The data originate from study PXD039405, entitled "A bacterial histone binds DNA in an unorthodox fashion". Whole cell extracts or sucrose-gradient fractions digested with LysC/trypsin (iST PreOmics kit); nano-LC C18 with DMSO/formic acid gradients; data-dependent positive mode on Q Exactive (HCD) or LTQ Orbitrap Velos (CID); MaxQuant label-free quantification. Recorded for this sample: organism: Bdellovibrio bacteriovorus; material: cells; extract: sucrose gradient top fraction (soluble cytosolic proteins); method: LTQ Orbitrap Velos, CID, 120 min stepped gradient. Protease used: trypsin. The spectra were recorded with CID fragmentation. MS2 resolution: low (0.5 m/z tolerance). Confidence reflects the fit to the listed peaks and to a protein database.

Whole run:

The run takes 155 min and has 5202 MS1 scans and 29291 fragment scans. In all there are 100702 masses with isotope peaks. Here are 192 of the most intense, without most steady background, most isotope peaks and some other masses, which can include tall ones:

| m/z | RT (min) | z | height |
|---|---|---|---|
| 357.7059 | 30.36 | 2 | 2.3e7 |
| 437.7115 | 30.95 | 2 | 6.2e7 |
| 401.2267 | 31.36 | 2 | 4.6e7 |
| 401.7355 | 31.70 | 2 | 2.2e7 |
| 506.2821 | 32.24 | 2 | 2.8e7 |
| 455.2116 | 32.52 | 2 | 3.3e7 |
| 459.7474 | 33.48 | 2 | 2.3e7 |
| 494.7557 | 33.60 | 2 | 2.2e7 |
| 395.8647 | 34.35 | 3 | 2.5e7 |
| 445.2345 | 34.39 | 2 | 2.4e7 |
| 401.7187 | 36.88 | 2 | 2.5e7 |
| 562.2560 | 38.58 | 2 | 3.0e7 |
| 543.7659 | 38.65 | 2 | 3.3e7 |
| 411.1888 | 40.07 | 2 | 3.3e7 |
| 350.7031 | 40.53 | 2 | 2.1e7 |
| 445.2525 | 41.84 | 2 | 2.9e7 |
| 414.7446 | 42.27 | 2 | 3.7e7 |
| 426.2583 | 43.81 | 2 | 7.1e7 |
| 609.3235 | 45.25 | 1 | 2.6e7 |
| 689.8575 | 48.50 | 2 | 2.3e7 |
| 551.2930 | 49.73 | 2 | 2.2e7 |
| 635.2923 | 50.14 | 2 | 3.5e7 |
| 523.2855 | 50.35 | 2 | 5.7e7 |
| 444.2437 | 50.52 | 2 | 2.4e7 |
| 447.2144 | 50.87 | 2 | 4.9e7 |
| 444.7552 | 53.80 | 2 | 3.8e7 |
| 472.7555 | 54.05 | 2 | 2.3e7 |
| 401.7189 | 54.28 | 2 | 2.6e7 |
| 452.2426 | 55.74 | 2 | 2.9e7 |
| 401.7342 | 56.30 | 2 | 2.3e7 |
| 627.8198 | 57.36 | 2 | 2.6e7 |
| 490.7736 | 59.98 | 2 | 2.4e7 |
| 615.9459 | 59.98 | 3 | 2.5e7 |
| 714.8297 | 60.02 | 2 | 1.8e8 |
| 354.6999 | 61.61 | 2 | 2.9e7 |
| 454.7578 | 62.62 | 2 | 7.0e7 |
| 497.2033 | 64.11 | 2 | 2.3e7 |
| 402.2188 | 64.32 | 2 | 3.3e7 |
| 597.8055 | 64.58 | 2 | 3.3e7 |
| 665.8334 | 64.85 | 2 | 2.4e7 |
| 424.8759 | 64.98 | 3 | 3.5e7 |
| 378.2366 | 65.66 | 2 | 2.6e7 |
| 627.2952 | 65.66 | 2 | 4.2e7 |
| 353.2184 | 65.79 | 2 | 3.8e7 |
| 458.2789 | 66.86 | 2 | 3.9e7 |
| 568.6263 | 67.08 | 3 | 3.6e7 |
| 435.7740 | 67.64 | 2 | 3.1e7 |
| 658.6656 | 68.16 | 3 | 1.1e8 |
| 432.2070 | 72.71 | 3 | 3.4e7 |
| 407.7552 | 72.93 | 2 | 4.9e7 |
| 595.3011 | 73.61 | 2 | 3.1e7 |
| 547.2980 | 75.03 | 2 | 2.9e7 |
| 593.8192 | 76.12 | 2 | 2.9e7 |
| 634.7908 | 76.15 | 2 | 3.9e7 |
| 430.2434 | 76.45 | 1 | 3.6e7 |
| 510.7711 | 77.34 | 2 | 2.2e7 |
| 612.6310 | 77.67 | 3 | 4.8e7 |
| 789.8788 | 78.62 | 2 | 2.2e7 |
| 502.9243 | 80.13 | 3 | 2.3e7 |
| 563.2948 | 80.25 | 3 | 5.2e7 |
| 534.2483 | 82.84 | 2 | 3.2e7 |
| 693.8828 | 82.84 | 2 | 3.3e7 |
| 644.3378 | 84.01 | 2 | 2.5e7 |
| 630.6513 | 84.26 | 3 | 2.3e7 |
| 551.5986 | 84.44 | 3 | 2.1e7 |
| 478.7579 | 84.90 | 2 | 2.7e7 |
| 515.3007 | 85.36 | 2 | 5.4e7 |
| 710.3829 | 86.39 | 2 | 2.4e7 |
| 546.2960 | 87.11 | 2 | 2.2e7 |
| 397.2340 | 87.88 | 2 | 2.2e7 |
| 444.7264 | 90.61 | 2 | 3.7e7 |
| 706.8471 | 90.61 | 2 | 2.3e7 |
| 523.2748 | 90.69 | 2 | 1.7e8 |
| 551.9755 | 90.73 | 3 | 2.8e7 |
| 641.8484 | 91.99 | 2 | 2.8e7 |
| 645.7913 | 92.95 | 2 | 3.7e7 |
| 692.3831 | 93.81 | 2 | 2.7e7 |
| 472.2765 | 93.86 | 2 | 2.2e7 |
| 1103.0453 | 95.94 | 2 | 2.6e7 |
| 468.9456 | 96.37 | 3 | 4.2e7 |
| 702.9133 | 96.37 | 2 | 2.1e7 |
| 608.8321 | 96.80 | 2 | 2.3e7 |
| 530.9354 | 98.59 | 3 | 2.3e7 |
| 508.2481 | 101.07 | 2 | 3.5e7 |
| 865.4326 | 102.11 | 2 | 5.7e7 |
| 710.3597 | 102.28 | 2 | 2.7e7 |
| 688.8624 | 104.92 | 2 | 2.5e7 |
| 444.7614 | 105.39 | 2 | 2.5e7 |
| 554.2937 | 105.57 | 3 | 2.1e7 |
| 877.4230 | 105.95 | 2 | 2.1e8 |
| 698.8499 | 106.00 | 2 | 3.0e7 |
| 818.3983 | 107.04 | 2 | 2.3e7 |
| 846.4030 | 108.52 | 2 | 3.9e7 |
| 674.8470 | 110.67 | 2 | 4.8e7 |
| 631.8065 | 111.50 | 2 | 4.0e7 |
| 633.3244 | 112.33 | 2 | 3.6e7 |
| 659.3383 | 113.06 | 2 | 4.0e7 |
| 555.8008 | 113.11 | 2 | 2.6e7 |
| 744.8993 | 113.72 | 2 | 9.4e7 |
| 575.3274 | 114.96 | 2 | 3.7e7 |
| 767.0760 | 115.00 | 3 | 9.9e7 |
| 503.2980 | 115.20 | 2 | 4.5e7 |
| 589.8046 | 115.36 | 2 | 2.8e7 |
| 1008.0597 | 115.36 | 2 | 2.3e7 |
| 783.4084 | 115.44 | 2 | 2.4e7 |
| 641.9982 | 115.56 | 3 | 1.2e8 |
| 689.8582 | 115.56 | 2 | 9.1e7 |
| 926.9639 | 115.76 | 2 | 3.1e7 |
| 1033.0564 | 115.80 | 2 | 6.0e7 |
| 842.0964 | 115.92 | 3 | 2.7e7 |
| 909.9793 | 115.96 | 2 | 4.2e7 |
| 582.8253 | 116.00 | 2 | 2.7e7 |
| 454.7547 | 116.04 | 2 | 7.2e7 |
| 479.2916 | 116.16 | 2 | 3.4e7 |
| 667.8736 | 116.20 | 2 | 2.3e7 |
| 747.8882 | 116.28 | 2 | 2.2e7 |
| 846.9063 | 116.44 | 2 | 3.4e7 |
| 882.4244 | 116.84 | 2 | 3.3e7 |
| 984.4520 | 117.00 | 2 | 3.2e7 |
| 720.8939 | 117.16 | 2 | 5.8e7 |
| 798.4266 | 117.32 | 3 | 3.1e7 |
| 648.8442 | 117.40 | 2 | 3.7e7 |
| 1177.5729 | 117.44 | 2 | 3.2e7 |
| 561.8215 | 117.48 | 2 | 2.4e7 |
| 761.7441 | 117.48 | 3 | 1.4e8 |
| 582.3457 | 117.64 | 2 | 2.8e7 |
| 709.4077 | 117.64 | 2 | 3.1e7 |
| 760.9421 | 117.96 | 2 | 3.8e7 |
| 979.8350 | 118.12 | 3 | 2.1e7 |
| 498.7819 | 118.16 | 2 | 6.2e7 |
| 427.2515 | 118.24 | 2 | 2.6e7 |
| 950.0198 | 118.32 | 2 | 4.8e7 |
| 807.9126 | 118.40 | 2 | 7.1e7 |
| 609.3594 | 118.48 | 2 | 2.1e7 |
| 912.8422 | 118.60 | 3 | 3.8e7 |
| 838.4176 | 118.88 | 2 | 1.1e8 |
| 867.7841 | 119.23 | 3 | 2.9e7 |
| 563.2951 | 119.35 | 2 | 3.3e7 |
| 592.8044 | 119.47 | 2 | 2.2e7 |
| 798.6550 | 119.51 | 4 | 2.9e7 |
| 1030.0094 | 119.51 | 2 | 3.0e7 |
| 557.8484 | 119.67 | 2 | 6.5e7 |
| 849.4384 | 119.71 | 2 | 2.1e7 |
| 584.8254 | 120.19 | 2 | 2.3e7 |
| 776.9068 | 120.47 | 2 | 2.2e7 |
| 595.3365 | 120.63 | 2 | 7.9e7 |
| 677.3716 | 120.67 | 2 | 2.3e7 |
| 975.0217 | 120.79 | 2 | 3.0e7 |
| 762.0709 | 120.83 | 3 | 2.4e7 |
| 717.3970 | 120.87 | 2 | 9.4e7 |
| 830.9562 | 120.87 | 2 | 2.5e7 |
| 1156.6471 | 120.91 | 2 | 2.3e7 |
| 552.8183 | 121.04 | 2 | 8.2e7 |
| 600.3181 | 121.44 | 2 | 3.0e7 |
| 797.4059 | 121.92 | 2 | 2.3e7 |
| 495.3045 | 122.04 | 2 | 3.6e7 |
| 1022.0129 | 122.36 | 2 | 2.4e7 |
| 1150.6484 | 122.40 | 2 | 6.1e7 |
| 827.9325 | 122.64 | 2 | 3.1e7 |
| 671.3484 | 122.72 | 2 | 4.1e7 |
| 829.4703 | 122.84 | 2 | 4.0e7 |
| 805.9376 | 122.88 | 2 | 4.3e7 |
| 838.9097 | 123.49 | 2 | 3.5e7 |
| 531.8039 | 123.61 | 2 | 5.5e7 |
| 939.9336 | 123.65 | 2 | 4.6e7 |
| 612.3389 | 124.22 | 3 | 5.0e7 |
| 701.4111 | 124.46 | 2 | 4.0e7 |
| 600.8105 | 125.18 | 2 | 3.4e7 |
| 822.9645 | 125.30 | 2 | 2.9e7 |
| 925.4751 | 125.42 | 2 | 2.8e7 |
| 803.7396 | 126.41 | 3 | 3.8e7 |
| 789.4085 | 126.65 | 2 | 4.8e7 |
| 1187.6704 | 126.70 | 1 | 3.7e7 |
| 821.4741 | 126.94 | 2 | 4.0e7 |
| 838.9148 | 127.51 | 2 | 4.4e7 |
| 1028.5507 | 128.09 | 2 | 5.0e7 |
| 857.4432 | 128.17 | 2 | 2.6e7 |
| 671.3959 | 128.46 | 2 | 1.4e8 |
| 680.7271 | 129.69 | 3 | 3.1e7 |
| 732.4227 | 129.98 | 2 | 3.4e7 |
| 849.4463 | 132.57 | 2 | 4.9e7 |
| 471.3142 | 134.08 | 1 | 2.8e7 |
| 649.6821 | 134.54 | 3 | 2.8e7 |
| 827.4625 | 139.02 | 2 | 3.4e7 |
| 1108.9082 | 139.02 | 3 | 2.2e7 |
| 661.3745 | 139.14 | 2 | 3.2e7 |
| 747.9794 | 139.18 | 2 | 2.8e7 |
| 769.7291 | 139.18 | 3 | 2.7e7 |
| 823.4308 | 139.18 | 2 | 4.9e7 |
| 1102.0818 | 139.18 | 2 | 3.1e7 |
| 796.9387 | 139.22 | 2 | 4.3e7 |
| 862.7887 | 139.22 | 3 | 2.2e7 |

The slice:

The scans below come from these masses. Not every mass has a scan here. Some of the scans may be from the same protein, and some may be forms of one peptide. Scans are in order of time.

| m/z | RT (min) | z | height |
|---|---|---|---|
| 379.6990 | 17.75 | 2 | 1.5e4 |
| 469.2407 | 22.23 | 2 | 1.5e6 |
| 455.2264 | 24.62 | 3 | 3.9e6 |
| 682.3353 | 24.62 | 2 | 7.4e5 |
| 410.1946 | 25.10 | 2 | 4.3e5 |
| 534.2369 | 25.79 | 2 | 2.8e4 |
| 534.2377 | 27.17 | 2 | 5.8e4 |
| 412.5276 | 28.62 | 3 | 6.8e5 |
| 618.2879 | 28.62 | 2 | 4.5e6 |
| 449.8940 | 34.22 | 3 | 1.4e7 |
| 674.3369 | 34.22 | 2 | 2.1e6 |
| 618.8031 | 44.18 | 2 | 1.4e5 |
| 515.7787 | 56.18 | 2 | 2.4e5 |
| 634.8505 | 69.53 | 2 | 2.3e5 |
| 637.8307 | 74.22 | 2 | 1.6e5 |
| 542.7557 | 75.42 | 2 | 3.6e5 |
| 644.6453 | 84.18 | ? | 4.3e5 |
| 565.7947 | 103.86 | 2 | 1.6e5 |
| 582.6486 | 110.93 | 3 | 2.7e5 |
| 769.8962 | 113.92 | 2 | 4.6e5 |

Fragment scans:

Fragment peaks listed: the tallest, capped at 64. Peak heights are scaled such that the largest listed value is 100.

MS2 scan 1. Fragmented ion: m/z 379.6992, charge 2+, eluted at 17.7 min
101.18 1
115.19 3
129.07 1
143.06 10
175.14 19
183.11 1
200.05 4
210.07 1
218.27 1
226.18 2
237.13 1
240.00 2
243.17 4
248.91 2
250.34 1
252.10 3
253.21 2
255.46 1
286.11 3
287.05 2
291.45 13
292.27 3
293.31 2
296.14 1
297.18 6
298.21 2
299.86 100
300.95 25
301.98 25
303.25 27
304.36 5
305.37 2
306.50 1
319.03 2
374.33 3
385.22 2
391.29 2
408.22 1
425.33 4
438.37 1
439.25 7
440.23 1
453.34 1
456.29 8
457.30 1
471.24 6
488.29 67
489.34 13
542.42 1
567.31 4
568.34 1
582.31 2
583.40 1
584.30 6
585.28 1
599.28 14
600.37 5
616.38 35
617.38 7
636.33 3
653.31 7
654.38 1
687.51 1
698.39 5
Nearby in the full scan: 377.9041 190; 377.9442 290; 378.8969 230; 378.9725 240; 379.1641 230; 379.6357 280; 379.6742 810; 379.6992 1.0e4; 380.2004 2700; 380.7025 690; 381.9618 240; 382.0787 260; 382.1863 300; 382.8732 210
Peak identities: 175.14 y1, 303.25 y2, 374.33 y3, 488.29 y4, 616.38 y5, 143.06 b2, 456.29 b5, 584.30 b6, 286.11 y2-NH3, 471.24 y4-NH3, 599.28 y5-NH3, 439.25 b5-NH3, 567.31 b6-NH3, 115.19 a2, 243.17 a3, 440.23 b5-NH3 isotope, 457.30 b5 isotope, 489.34 y4 isotope, 568.34 b6-NH3 isotope, 585.28 b6 isotope, 600.37 y5-NH3 isotope, 617.38 y5 isotope
Top candidate: AAQNAQR
Confidence in the match: 99%
Source protein: Disulfide interchange protein (Bd0789, Q6MPQ8)

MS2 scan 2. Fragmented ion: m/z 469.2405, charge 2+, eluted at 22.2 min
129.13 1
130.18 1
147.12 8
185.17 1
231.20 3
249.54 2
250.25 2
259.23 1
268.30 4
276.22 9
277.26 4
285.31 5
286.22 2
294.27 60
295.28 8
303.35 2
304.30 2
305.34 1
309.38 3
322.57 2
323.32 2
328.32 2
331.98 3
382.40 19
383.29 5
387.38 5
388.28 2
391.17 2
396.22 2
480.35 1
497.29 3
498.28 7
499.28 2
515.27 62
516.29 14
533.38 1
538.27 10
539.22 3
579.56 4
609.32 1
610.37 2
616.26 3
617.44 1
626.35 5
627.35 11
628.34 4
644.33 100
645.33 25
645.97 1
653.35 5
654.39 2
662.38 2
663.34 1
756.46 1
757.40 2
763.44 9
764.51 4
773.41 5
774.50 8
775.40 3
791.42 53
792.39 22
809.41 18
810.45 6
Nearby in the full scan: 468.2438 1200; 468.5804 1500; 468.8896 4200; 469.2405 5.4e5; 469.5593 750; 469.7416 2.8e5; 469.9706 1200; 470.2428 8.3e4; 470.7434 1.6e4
Peak identities: 147.12 y1, 294.27 y2, 538.27 y4, 653.35 y5, 809.41 y6, 285.31 b2, 515.27 b4, 644.33 b5, 791.42 b6, 276.22 y2-H2O, 268.30 b2-NH3, 497.29 b4-H2O, 498.28 b4-NH3, 626.35 b5-H2O, 627.35 b5-NH3, 773.41 b6-H2O, 774.50 b6-NH3, 763.44 a6, 499.28 b4-NH3 isotope, 516.29 b4 isotope, 539.22 y4 isotope, 628.34 b5-NH3 isotope, 645.33 b5 isotope, 654.39 y5 isotope, 775.40 b6-NH3 isotope, 810.45 y6 isotope
Top candidate: KRDDEFK
Confidence in the match: 99%
Source protein: Disulfide interchange protein (Bd0789, Q6MPQ8)

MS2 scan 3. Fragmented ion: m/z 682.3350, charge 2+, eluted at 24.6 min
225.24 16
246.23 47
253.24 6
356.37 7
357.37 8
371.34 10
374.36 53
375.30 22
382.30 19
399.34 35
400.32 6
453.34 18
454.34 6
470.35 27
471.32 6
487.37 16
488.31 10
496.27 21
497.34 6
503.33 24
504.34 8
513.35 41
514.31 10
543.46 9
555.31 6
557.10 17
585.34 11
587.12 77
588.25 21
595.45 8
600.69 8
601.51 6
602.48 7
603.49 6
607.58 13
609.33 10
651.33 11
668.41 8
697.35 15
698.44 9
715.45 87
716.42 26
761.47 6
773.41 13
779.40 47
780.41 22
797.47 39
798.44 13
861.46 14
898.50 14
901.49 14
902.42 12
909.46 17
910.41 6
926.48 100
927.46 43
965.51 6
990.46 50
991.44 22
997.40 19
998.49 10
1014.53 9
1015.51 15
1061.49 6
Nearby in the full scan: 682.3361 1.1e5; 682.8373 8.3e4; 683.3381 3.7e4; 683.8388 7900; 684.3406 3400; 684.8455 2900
Peak identities: 374.36 y3, 503.33 y4, 779.40 y6, 965.51 y8, 399.34 b3, 470.35 b4, 585.34 b5, 861.46 b7, 990.46 b8, 1061.49 b9, 609.33 b10 2+, 356.37 y3-H2O, 357.37 y3-NH3, 761.47 y6-H2O, 595.45 y10-H2O 2+, 253.24 b2-NH3, 382.30 b3-NH3, 453.34 b4-NH3, 371.34 a3, 400.32 b3 isotope, 454.34 b4-NH3 isotope, 471.32 b4 isotope, 504.34 y4 isotope, 780.41 y6 isotope, 991.44 b8 isotope
Top candidate: RIEADM[Oxidation]EEARK
Confidence in the match: 99%
Source protein: Disulfide interchange protein (Bd0789, Q6MPQ8)

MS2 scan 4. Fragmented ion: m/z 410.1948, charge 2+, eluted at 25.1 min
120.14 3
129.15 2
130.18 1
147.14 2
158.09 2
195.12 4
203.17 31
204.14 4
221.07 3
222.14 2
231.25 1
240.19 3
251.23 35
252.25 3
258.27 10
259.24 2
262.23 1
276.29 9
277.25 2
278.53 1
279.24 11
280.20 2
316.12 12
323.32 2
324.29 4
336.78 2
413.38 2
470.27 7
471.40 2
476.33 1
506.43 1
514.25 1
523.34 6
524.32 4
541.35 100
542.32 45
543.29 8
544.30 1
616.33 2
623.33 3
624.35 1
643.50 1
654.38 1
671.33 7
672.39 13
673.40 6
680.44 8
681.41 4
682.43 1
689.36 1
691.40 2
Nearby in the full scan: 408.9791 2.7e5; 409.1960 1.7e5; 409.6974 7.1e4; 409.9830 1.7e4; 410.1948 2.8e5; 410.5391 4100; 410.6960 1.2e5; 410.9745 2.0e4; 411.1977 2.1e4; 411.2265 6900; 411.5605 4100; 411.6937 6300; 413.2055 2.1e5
Peak identities: 470.27 y4, 541.35 y5, 672.39 y6, 336.78 y6 2+, 279.24 b2, 129.15 y1-H2O, 323.32 y3-H2O, 324.29 y3-NH3, 523.34 y5-H2O, 251.23 a2, 471.40 y4 isotope, 542.32 y5 isotope
Top candidate: FMAEHGK
Confidence in the match: 99%
Source protein: Putative sun protein (sun, Q6MNX6)

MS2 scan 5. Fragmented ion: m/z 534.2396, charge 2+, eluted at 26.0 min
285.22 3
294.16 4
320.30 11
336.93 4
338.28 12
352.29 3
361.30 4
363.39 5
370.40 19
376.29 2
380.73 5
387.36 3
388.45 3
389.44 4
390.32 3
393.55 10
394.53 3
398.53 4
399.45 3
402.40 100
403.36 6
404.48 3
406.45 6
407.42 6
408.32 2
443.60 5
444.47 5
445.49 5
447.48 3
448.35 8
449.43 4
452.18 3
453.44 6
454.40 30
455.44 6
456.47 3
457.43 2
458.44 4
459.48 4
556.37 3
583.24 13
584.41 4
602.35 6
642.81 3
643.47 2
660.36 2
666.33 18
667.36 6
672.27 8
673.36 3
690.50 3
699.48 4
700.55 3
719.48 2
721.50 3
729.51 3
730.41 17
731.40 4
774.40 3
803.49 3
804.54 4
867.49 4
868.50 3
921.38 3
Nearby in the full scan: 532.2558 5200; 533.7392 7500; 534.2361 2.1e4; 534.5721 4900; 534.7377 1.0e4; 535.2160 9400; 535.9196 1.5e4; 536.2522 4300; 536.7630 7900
Peak identities: 294.16 y2, 583.24 y5, 730.41 y6, 867.49 y7, 338.28 b3, 556.37 b5, 643.47 b6, 774.40 b7, 921.38 b8, 320.30 b3-H2O, 584.41 y5 isotope, 731.40 y6 isotope, 868.50 y7 isotope
Top candidate: SLHM[Oxidation]ASMM[Oxidation]K
Confidence in the match: 70%
Source protein: Putative sun protein (sun, Q6MNX6), if the peptide is right

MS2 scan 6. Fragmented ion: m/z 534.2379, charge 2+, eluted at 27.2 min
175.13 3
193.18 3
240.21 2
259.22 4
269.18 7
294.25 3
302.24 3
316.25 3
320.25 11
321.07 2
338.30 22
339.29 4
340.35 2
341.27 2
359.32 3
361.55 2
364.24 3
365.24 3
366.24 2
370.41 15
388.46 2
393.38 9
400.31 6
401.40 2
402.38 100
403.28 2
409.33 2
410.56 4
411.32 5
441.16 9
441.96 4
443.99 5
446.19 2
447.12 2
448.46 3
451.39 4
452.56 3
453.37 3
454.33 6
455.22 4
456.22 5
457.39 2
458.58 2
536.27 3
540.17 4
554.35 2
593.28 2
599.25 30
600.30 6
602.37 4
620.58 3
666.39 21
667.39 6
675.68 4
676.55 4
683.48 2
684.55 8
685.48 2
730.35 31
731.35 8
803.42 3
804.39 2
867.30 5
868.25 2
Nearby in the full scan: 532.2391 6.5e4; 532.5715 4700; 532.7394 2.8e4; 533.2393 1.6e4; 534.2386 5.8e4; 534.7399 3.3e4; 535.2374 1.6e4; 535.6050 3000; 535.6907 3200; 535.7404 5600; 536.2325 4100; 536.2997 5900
Peak identities: 294.25 y2, 441.16 y3, 599.25 y5, 730.35 y6, 867.30 y7, 338.30 b3, 540.17 b5, 320.25 b3-H2O, 600.30 y5 isotope, 731.35 y6 isotope, 868.25 y7 isotope
Top candidate: SLHMASM[Oxidation]M[Oxidation]K
Confidence in the match: 80%
Source protein: Putative sun protein (sun, Q6MNX6), if the peptide is right

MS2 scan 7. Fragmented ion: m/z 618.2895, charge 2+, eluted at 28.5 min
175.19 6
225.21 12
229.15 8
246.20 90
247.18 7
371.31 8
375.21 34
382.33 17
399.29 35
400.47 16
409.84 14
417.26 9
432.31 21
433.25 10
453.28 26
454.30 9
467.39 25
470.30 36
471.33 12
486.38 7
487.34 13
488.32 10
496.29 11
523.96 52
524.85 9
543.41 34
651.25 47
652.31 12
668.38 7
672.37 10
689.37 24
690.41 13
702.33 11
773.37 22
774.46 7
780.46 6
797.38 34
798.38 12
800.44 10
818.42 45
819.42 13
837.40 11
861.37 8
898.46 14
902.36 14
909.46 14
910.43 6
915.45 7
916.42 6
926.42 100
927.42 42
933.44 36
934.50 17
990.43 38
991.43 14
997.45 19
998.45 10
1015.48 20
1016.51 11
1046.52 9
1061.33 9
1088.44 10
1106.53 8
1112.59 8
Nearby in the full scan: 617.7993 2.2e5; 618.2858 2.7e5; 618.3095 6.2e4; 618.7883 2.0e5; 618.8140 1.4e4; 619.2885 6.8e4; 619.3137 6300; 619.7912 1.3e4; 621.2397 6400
Against scan 3, this peptide measures about 128.09 Da lighter. Shared peaks include scan 3's b3, b4, b7 and b8. Shifted by that mass: that scan's y3 to 246.20 (y2 here), y4 to 375.21 (y3 here), y6 to 651.25 (y5 here), y8 to 837.40 (y7 here).
Peak identities: 175.19 y1, 246.20 y2, 375.21 y3, 651.25 y5, 837.40 y7, 399.29 b3, 470.30 b4, 861.37 b7, 990.43 b8, 229.15 y2-NH3, 486.38 y4-H2O, 382.33 b3-NH3, 453.28 b4-NH3, 371.31 a3, 454.30 b4-NH3 isotope, 471.33 b4 isotope, 652.31 y5 isotope, 991.43 b8 isotope
Top candidate: RIEADM[Oxidation]EEAR
Confidence in the match: 99%
Source protein: Disulfide interchange protein (Bd0789, Q6MPQ8)

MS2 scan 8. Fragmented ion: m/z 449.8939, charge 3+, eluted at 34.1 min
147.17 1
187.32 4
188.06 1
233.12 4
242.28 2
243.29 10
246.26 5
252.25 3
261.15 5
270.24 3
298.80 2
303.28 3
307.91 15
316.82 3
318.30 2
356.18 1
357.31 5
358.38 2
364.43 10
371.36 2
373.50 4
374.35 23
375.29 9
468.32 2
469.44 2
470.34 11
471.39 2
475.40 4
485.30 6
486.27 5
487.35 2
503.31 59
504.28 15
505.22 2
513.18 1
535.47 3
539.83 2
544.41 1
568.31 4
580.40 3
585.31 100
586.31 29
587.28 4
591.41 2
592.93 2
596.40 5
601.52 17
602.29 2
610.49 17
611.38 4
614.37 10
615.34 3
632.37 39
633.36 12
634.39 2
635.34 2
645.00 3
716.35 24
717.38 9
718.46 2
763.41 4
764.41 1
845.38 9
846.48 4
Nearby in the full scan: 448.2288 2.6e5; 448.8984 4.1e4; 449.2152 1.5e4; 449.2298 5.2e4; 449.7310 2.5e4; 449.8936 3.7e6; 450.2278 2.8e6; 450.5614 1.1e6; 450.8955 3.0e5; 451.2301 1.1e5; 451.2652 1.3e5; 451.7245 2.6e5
Relative to scan 3, the neutral mass is about 16.00 Da lighter. The peaks in common include that scan's b4, b5, y3 and y4. Moved by the same mass, divided by the ion's charge: scan 3's b7 to 845.38, b10 2+ to 601.52, y6 to 763.41.
Peak identities: 303.28 y2, 374.35 y3, 503.31 y4, 632.37 y5, 316.82 y5 2+, 763.41 y6, 475.40 y8 2+, 596.40 y10 2+, 270.24 b2, 470.34 b4, 585.31 b5, 716.35 b6, 845.38 b7, 601.52 b10 2+, 357.31 y3-NH3, 485.30 y4-H2O, 614.37 y5-H2O, 307.91 y5-H2O 2+, 568.31 b5-NH3, 471.39 b4 isotope, 504.28 y4 isotope, 586.31 b5 isotope, 633.36 y5 isotope, 717.38 b6 isotope, 764.41 y6 isotope, 846.48 b7 isotope
Top candidate: RIEADMEEARK
Confidence in the match: 99%
Source protein: Disulfide interchange protein (Bd0789, Q6MPQ8)

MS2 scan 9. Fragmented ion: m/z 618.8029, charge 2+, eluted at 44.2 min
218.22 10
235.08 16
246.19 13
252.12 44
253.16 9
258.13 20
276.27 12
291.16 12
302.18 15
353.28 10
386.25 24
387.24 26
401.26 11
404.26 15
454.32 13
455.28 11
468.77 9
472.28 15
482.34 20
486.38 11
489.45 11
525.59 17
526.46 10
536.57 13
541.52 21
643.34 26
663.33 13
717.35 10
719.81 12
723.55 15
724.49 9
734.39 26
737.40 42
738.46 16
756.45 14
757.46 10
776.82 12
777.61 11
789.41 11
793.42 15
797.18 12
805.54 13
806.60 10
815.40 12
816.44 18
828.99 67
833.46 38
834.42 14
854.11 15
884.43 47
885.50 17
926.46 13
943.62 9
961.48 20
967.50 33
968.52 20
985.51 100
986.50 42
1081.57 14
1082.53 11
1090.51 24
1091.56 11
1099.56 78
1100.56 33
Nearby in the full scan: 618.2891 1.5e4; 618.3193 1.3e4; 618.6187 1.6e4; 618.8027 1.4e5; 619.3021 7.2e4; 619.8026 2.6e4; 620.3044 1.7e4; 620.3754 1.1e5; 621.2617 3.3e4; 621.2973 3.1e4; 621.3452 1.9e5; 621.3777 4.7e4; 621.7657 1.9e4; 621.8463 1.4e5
Peak identities: 276.27 y2, 404.26 y3, 737.40 y6, 884.43 y7, 985.51 y8, 1099.56 y9, 252.12 b2, 353.28 b3, 663.33 b5, 734.39 b6, 833.46 b7, 961.48 b8, 1090.51 b9, 258.13 y2-H2O, 386.25 y3-H2O, 387.24 y3-NH3, 1081.57 y9-H2O, 235.08 b2-NH3, 717.35 b6-NH3, 815.40 b7-H2O, 816.44 b7-NH3, 472.28 a4, 738.46 y6 isotope, 834.42 b7 isotope, 885.50 y7 isotope, 986.50 y8 isotope, 1091.56 b9 isotope, 1100.56 y9 isotope
Top candidate: HNTFYAVQEK
Confidence in the match: 99%
Source protein: Uncharacterized protein (Bd0772, Q6MPS2)

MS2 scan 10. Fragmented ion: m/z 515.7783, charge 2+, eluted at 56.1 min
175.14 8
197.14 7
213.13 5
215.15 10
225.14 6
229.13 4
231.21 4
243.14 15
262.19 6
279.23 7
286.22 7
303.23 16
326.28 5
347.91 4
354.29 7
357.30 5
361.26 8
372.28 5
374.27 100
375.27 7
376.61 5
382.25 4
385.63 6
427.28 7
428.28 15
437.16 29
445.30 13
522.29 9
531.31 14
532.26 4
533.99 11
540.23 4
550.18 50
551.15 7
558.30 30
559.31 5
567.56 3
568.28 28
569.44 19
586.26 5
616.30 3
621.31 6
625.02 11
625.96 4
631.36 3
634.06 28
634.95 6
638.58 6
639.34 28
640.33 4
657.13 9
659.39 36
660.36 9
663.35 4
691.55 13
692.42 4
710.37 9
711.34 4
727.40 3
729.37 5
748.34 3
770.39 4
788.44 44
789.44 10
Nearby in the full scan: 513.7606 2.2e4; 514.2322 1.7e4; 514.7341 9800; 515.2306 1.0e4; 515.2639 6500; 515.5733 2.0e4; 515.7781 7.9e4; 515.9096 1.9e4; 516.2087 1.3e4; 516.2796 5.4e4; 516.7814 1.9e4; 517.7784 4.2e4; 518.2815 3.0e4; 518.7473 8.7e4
Peak identities: 175.14 y1, 303.23 y2, 374.27 y3, 445.30 y4, 558.30 y5, 659.39 y6, 788.44 y7, 243.14 b2, 372.28 b3, 586.26 b5, 286.22 y2-NH3, 427.28 y4-H2O, 428.28 y4-NH3, 770.39 y7-H2O, 225.14 b2-H2O, 568.28 b5-H2O, 639.34 b6-H2O, 710.37 b7-H2O, 215.15 a2, 375.27 y3 isotope, 559.31 y5 isotope, 640.33 b6-H2O isotope, 660.36 y6 isotope, 711.34 b7-H2O isotope, 789.44 y7 isotope
Top candidate: EIETLAAQR
Confidence in the match: 99%
Source protein: Putative cAMP-dependent protein kinase (Bd1502, Q6MMX0)

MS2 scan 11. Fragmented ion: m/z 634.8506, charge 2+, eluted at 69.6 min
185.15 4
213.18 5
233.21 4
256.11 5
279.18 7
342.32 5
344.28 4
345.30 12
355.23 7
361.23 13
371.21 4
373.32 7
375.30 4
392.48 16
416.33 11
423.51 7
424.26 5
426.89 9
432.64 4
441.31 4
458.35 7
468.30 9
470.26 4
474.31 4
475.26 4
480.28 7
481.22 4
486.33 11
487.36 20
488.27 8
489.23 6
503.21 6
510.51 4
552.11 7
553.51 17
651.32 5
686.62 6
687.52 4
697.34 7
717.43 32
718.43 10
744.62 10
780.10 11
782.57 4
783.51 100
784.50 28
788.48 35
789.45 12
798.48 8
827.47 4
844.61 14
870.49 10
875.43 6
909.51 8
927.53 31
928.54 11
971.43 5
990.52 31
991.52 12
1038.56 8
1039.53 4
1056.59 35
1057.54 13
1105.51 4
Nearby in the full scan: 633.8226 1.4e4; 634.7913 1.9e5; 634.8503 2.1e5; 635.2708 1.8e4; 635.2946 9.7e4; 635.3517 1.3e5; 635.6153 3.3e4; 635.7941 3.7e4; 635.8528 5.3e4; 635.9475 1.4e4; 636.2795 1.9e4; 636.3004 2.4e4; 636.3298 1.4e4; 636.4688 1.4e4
Peak identities: 345.30 y3, 416.33 y4, 487.36 y5, 783.51 y8, 392.48 y8 2+, 870.49 y9, 927.53 y10, 1056.59 y11, 213.18 b2, 342.32 b3, 486.33 b5, 782.57 b8, 470.26 y5-NH3, 426.89 y9-H2O 2+, 909.51 y10-H2O, 1038.56 y11-H2O, 468.30 b5-H2O, 185.15 a2, 371.21 a4, 458.35 a5, 488.27 y5 isotope, 784.50 y8 isotope, 928.54 y10 isotope, 1057.54 y11 isotope
Top candidate: VIEGSPAQAAGLR
Confidence in the match: 99%
Source protein: Hypothetical zinc metalloprotease (Bd3787, Q6MGY2)

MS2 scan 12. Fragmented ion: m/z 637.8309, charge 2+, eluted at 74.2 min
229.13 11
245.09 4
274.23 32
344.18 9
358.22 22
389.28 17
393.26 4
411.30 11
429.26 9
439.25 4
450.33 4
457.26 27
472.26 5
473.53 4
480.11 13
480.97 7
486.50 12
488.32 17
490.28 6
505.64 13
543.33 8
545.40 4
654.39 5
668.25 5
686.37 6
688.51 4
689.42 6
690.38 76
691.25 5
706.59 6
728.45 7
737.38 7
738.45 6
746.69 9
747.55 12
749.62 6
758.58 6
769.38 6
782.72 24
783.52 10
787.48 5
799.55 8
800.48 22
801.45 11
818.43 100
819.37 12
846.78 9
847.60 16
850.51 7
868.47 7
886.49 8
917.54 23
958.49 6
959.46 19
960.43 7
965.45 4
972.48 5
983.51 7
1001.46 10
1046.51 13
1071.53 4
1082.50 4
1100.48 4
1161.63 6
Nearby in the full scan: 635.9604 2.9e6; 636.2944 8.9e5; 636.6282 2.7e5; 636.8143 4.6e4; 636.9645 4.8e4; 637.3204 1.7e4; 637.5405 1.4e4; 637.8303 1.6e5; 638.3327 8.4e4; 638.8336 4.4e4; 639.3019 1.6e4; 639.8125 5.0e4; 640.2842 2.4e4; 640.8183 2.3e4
Peak identities: 274.23 y2, 389.28 y3, 488.32 y4, 690.38 y6, 818.43 y7, 917.54 y8, 1046.51 y9, 1161.63 y10, 229.13 b2, 358.22 b3, 457.26 b4, 686.37 b6, 787.48 b7, 886.49 b8, 1001.46 b9, 1100.48 b10, 800.48 y7-H2O, 439.25 b4-H2O, 769.38 b7-H2O, 868.47 b8-H2O, 983.51 b9-H2O, 1082.50 b10-H2O, 429.26 a4, 691.25 y6 isotope, 819.37 y7 isotope
Top candidate: IDEVQTTVDVR
Confidence in the match: 99%
Source protein: Uncharacterized protein (Bd0772, Q6MPS2)

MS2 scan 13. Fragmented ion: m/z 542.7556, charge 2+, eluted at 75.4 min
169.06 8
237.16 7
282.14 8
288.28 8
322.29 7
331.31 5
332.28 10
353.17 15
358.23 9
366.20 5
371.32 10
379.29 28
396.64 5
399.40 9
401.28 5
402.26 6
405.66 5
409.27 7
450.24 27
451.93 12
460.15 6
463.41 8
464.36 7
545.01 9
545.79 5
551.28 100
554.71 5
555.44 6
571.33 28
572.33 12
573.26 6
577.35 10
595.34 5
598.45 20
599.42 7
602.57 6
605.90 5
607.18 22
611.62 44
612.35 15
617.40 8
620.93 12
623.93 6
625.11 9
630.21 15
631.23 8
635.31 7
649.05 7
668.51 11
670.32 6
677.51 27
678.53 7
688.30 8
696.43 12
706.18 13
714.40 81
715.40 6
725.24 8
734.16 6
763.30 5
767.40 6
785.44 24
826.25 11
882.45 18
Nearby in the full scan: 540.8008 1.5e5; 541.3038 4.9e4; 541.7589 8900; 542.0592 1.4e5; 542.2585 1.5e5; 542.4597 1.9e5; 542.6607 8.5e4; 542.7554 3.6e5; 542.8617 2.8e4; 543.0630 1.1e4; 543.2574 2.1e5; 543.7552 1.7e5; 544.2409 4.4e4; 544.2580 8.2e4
Peak identities: 322.29 y2, 379.29 y3, 450.24 y4, 551.28 y5, 714.40 y6, 785.44 y7, 882.45 y8, 371.32 b4, 635.31 b6, 706.18 b7, 763.30 b8, 767.40 y7-H2O, 282.14 b3-H2O, 353.17 b4-H2O, 688.30 b7-H2O, 715.40 y6 isotope
Top candidate: DSPAYTAGFR
Confidence in the match: 99%
Source protein: Hypothetical zinc metalloprotease (Bd3787, Q6MGY2)

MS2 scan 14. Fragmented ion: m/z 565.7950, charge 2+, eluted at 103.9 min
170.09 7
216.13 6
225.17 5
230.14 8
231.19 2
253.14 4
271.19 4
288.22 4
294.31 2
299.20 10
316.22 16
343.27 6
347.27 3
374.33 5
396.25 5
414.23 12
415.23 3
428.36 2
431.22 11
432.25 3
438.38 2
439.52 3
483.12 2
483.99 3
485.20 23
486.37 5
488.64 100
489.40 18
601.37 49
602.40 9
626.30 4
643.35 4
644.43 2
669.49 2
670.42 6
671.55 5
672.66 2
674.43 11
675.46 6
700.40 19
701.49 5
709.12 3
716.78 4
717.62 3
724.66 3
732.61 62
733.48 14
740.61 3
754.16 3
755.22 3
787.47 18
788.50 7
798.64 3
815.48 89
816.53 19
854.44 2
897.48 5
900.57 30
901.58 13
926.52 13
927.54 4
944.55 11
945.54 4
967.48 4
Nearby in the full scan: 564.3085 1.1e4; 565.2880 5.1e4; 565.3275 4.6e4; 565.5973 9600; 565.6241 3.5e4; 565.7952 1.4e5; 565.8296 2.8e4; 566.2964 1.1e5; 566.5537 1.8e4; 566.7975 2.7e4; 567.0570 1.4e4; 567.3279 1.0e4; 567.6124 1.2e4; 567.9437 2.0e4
Peak identities: 374.33 y3, 601.37 y5, 700.40 y6, 815.48 y7, 944.55 y8, 316.22 b2, 431.22 b3, 643.35 b5, 926.52 y8-H2O, 854.44 b7-NH3, 967.48 b8-NH3, 288.22 a2, 432.25 b3 isotope, 602.40 y5 isotope, 701.49 y6 isotope, 816.53 y7 isotope, 945.54 y8 isotope
Top candidate: WEDVLNNIK
Confidence in the match: 85%
Other possibilities: WEDVINNIK (10%)
I/L variants: identical fragment masses.
Source protein: Hypothetical zinc metalloprotease (Bd3787, Q6MGY2)

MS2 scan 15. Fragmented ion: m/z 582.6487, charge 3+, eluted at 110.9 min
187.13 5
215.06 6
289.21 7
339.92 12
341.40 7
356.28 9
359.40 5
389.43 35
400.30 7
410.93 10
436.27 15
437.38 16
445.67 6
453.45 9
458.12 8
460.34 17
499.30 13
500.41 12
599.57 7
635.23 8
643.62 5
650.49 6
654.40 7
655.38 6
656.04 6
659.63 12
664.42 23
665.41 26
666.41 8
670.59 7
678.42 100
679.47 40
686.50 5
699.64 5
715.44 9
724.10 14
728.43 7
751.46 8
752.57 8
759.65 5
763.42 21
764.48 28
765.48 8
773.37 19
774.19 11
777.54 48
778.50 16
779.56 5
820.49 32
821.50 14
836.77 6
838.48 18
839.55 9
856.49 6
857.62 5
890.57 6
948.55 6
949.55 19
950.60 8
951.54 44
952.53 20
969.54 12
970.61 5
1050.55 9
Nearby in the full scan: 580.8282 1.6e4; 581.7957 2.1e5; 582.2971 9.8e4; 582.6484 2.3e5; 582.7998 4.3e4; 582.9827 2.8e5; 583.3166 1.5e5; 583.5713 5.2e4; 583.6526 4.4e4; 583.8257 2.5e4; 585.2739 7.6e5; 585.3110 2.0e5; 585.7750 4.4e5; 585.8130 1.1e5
Peak identities: 460.34 y4, 678.42 y6, 339.92 y6 2+, 777.54 y7, 890.57 y8, 659.63 y12 2+, 724.10 y13 2+, 773.37 y14 2+, 856.49 b8, 969.54 b9, 650.49 y12-H2O 2+, 764.48 y14-H2O 2+, 654.40 b6-H2O, 751.46 b7-H2O, 838.48 b8-H2O, 951.54 b9-H2O, 389.43 y3 or y7 2+, 778.50 y7 isotope, 839.55 b8-H2O isotope, 952.53 b9-H2O isotope, 970.61 b9 isotope
Top candidate: EAVEKDPSIVFAAIEK
Confidence in the match: 99%
Source protein: Disulfide interchange protein (Bd0789, Q6MPQ8)

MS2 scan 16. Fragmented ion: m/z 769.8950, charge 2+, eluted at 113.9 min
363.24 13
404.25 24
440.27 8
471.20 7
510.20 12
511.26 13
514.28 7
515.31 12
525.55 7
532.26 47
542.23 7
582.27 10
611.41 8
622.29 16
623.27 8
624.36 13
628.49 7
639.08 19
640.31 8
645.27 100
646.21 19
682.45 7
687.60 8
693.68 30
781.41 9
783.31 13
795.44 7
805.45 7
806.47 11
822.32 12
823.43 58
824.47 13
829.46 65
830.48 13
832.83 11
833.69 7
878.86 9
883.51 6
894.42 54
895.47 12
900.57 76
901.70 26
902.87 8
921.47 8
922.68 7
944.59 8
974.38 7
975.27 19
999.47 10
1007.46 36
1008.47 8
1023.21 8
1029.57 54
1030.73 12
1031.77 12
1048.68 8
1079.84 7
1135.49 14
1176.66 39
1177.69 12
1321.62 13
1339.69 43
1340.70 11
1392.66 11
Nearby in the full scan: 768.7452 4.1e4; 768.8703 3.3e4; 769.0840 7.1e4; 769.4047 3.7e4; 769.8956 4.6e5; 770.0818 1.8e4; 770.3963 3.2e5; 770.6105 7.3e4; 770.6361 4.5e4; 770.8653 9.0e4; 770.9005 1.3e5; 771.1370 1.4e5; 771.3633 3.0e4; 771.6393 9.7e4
Peak identities: 404.25 y4, 532.26 y5, 645.27 y6, 829.46 y8, 900.57 y9, 1029.57 y10, 1176.66 y11, 1339.69 y12, 363.24 b3, 510.20 b4, 823.43 b7, 894.42 b8, 1007.46 b9, 1135.49 b10, 1321.62 b12, 1392.66 b13, 514.28 y5-H2O, 883.51 y9-NH3, 622.29 b5-NH3, 805.45 b7-H2O, 611.41 a5, 682.45 a6, 795.44 a7, 515.31 y10 2+ or y5-NH3, 623.27 b5-NH3 isotope, 646.21 y6 isotope, 824.47 b7 isotope, 830.48 y8 isotope, 895.47 b8 isotope, 901.70 y9 isotope, 1008.47 b9 isotope, 1030.73 y10 isotope, 1177.69 y11 isotope, 1340.70 y12 isotope
Top candidate: AQYFEAIALQDAAK
Confidence in the match: 99%
Source protein: Disulfide interchange protein (Bd0789, Q6MPQ8)

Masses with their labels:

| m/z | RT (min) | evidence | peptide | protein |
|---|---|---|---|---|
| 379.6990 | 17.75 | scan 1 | AAQNAQR | Disulfide interchange protein (Q6MPQ8) |
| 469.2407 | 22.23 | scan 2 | KRDDEFK | Disulfide interchange protein (Q6MPQ8) |
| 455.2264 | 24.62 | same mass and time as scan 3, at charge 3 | RIEADM[Oxidation]EEARK | Disulfide interchange protein (Q6MPQ8) |
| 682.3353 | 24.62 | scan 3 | RIEADM[Oxidation]EEARK | Disulfide interchange protein (Q6MPQ8) |
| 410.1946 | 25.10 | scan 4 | FMAEHGK | sun |
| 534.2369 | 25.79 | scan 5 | SLHM[Oxidation]ASMM[Oxidation]K (uncertain) | sun, if the peptide is right |
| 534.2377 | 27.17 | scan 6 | SLHMASM[Oxidation]M[Oxidation]K (uncertain) | sun, if the peptide is right |
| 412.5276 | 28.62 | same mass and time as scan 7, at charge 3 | RIEADM[Oxidation]EEAR | Disulfide interchange protein (Q6MPQ8) |
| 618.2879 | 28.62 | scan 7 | RIEADM[Oxidation]EEAR | Disulfide interchange protein (Q6MPQ8) |
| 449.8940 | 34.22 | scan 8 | RIEADMEEARK | Disulfide interchange protein (Q6MPQ8) |
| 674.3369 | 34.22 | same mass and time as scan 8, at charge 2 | RIEADMEEARK | Disulfide interchange protein (Q6MPQ8) |
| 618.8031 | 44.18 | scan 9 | HNTFYAVQEK | Uncharacterized protein (Q6MPS2) |
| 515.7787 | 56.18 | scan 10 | EIETLAAQR | Putative cAMP-dependent protein kinase (Q6MMX0) |
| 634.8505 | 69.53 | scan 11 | VIEGSPAQAAGLR | Hypothetical zinc metalloprotease (Q6MGY2) |
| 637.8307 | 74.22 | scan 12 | IDEVQTTVDVR | Uncharacterized protein (Q6MPS2) |
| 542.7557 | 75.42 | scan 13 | DSPAYTAGFR | Hypothetical zinc metalloprotease (Q6MGY2) |
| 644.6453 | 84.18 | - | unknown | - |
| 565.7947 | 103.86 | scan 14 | WEDVLNNIK | Hypothetical zinc metalloprotease (Q6MGY2) |
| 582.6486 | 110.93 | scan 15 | EAVEKDPSIVFAAIEK | Disulfide interchange protein (Q6MPQ8) |
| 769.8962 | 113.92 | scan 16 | AQYFEAIALQDAAK | Disulfide interchange protein (Q6MPQ8) |

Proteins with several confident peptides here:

- Scans 1, 2, 3, 7, 8, 15 and 16: 6 peptides of Disulfide interchange protein (Bd0789, Q6MPQ8). These scans cover residues 28-43, 55-61, 74-80, 151-164 and 213-223 of its 260 residues.
- Scans 9 and 12: 2 peptides of Uncharacterized protein (Bd0772, Q6MPS2). These scans cover residues 107-117 and 147-156 of its 266 residues.
- Scans 11, 13 and 14: 3 peptides of Hypothetical zinc metalloprotease (Bd3787, Q6MGY2). These scans cover residues 143-152, 327-339 and 355-363 of its 557 residues.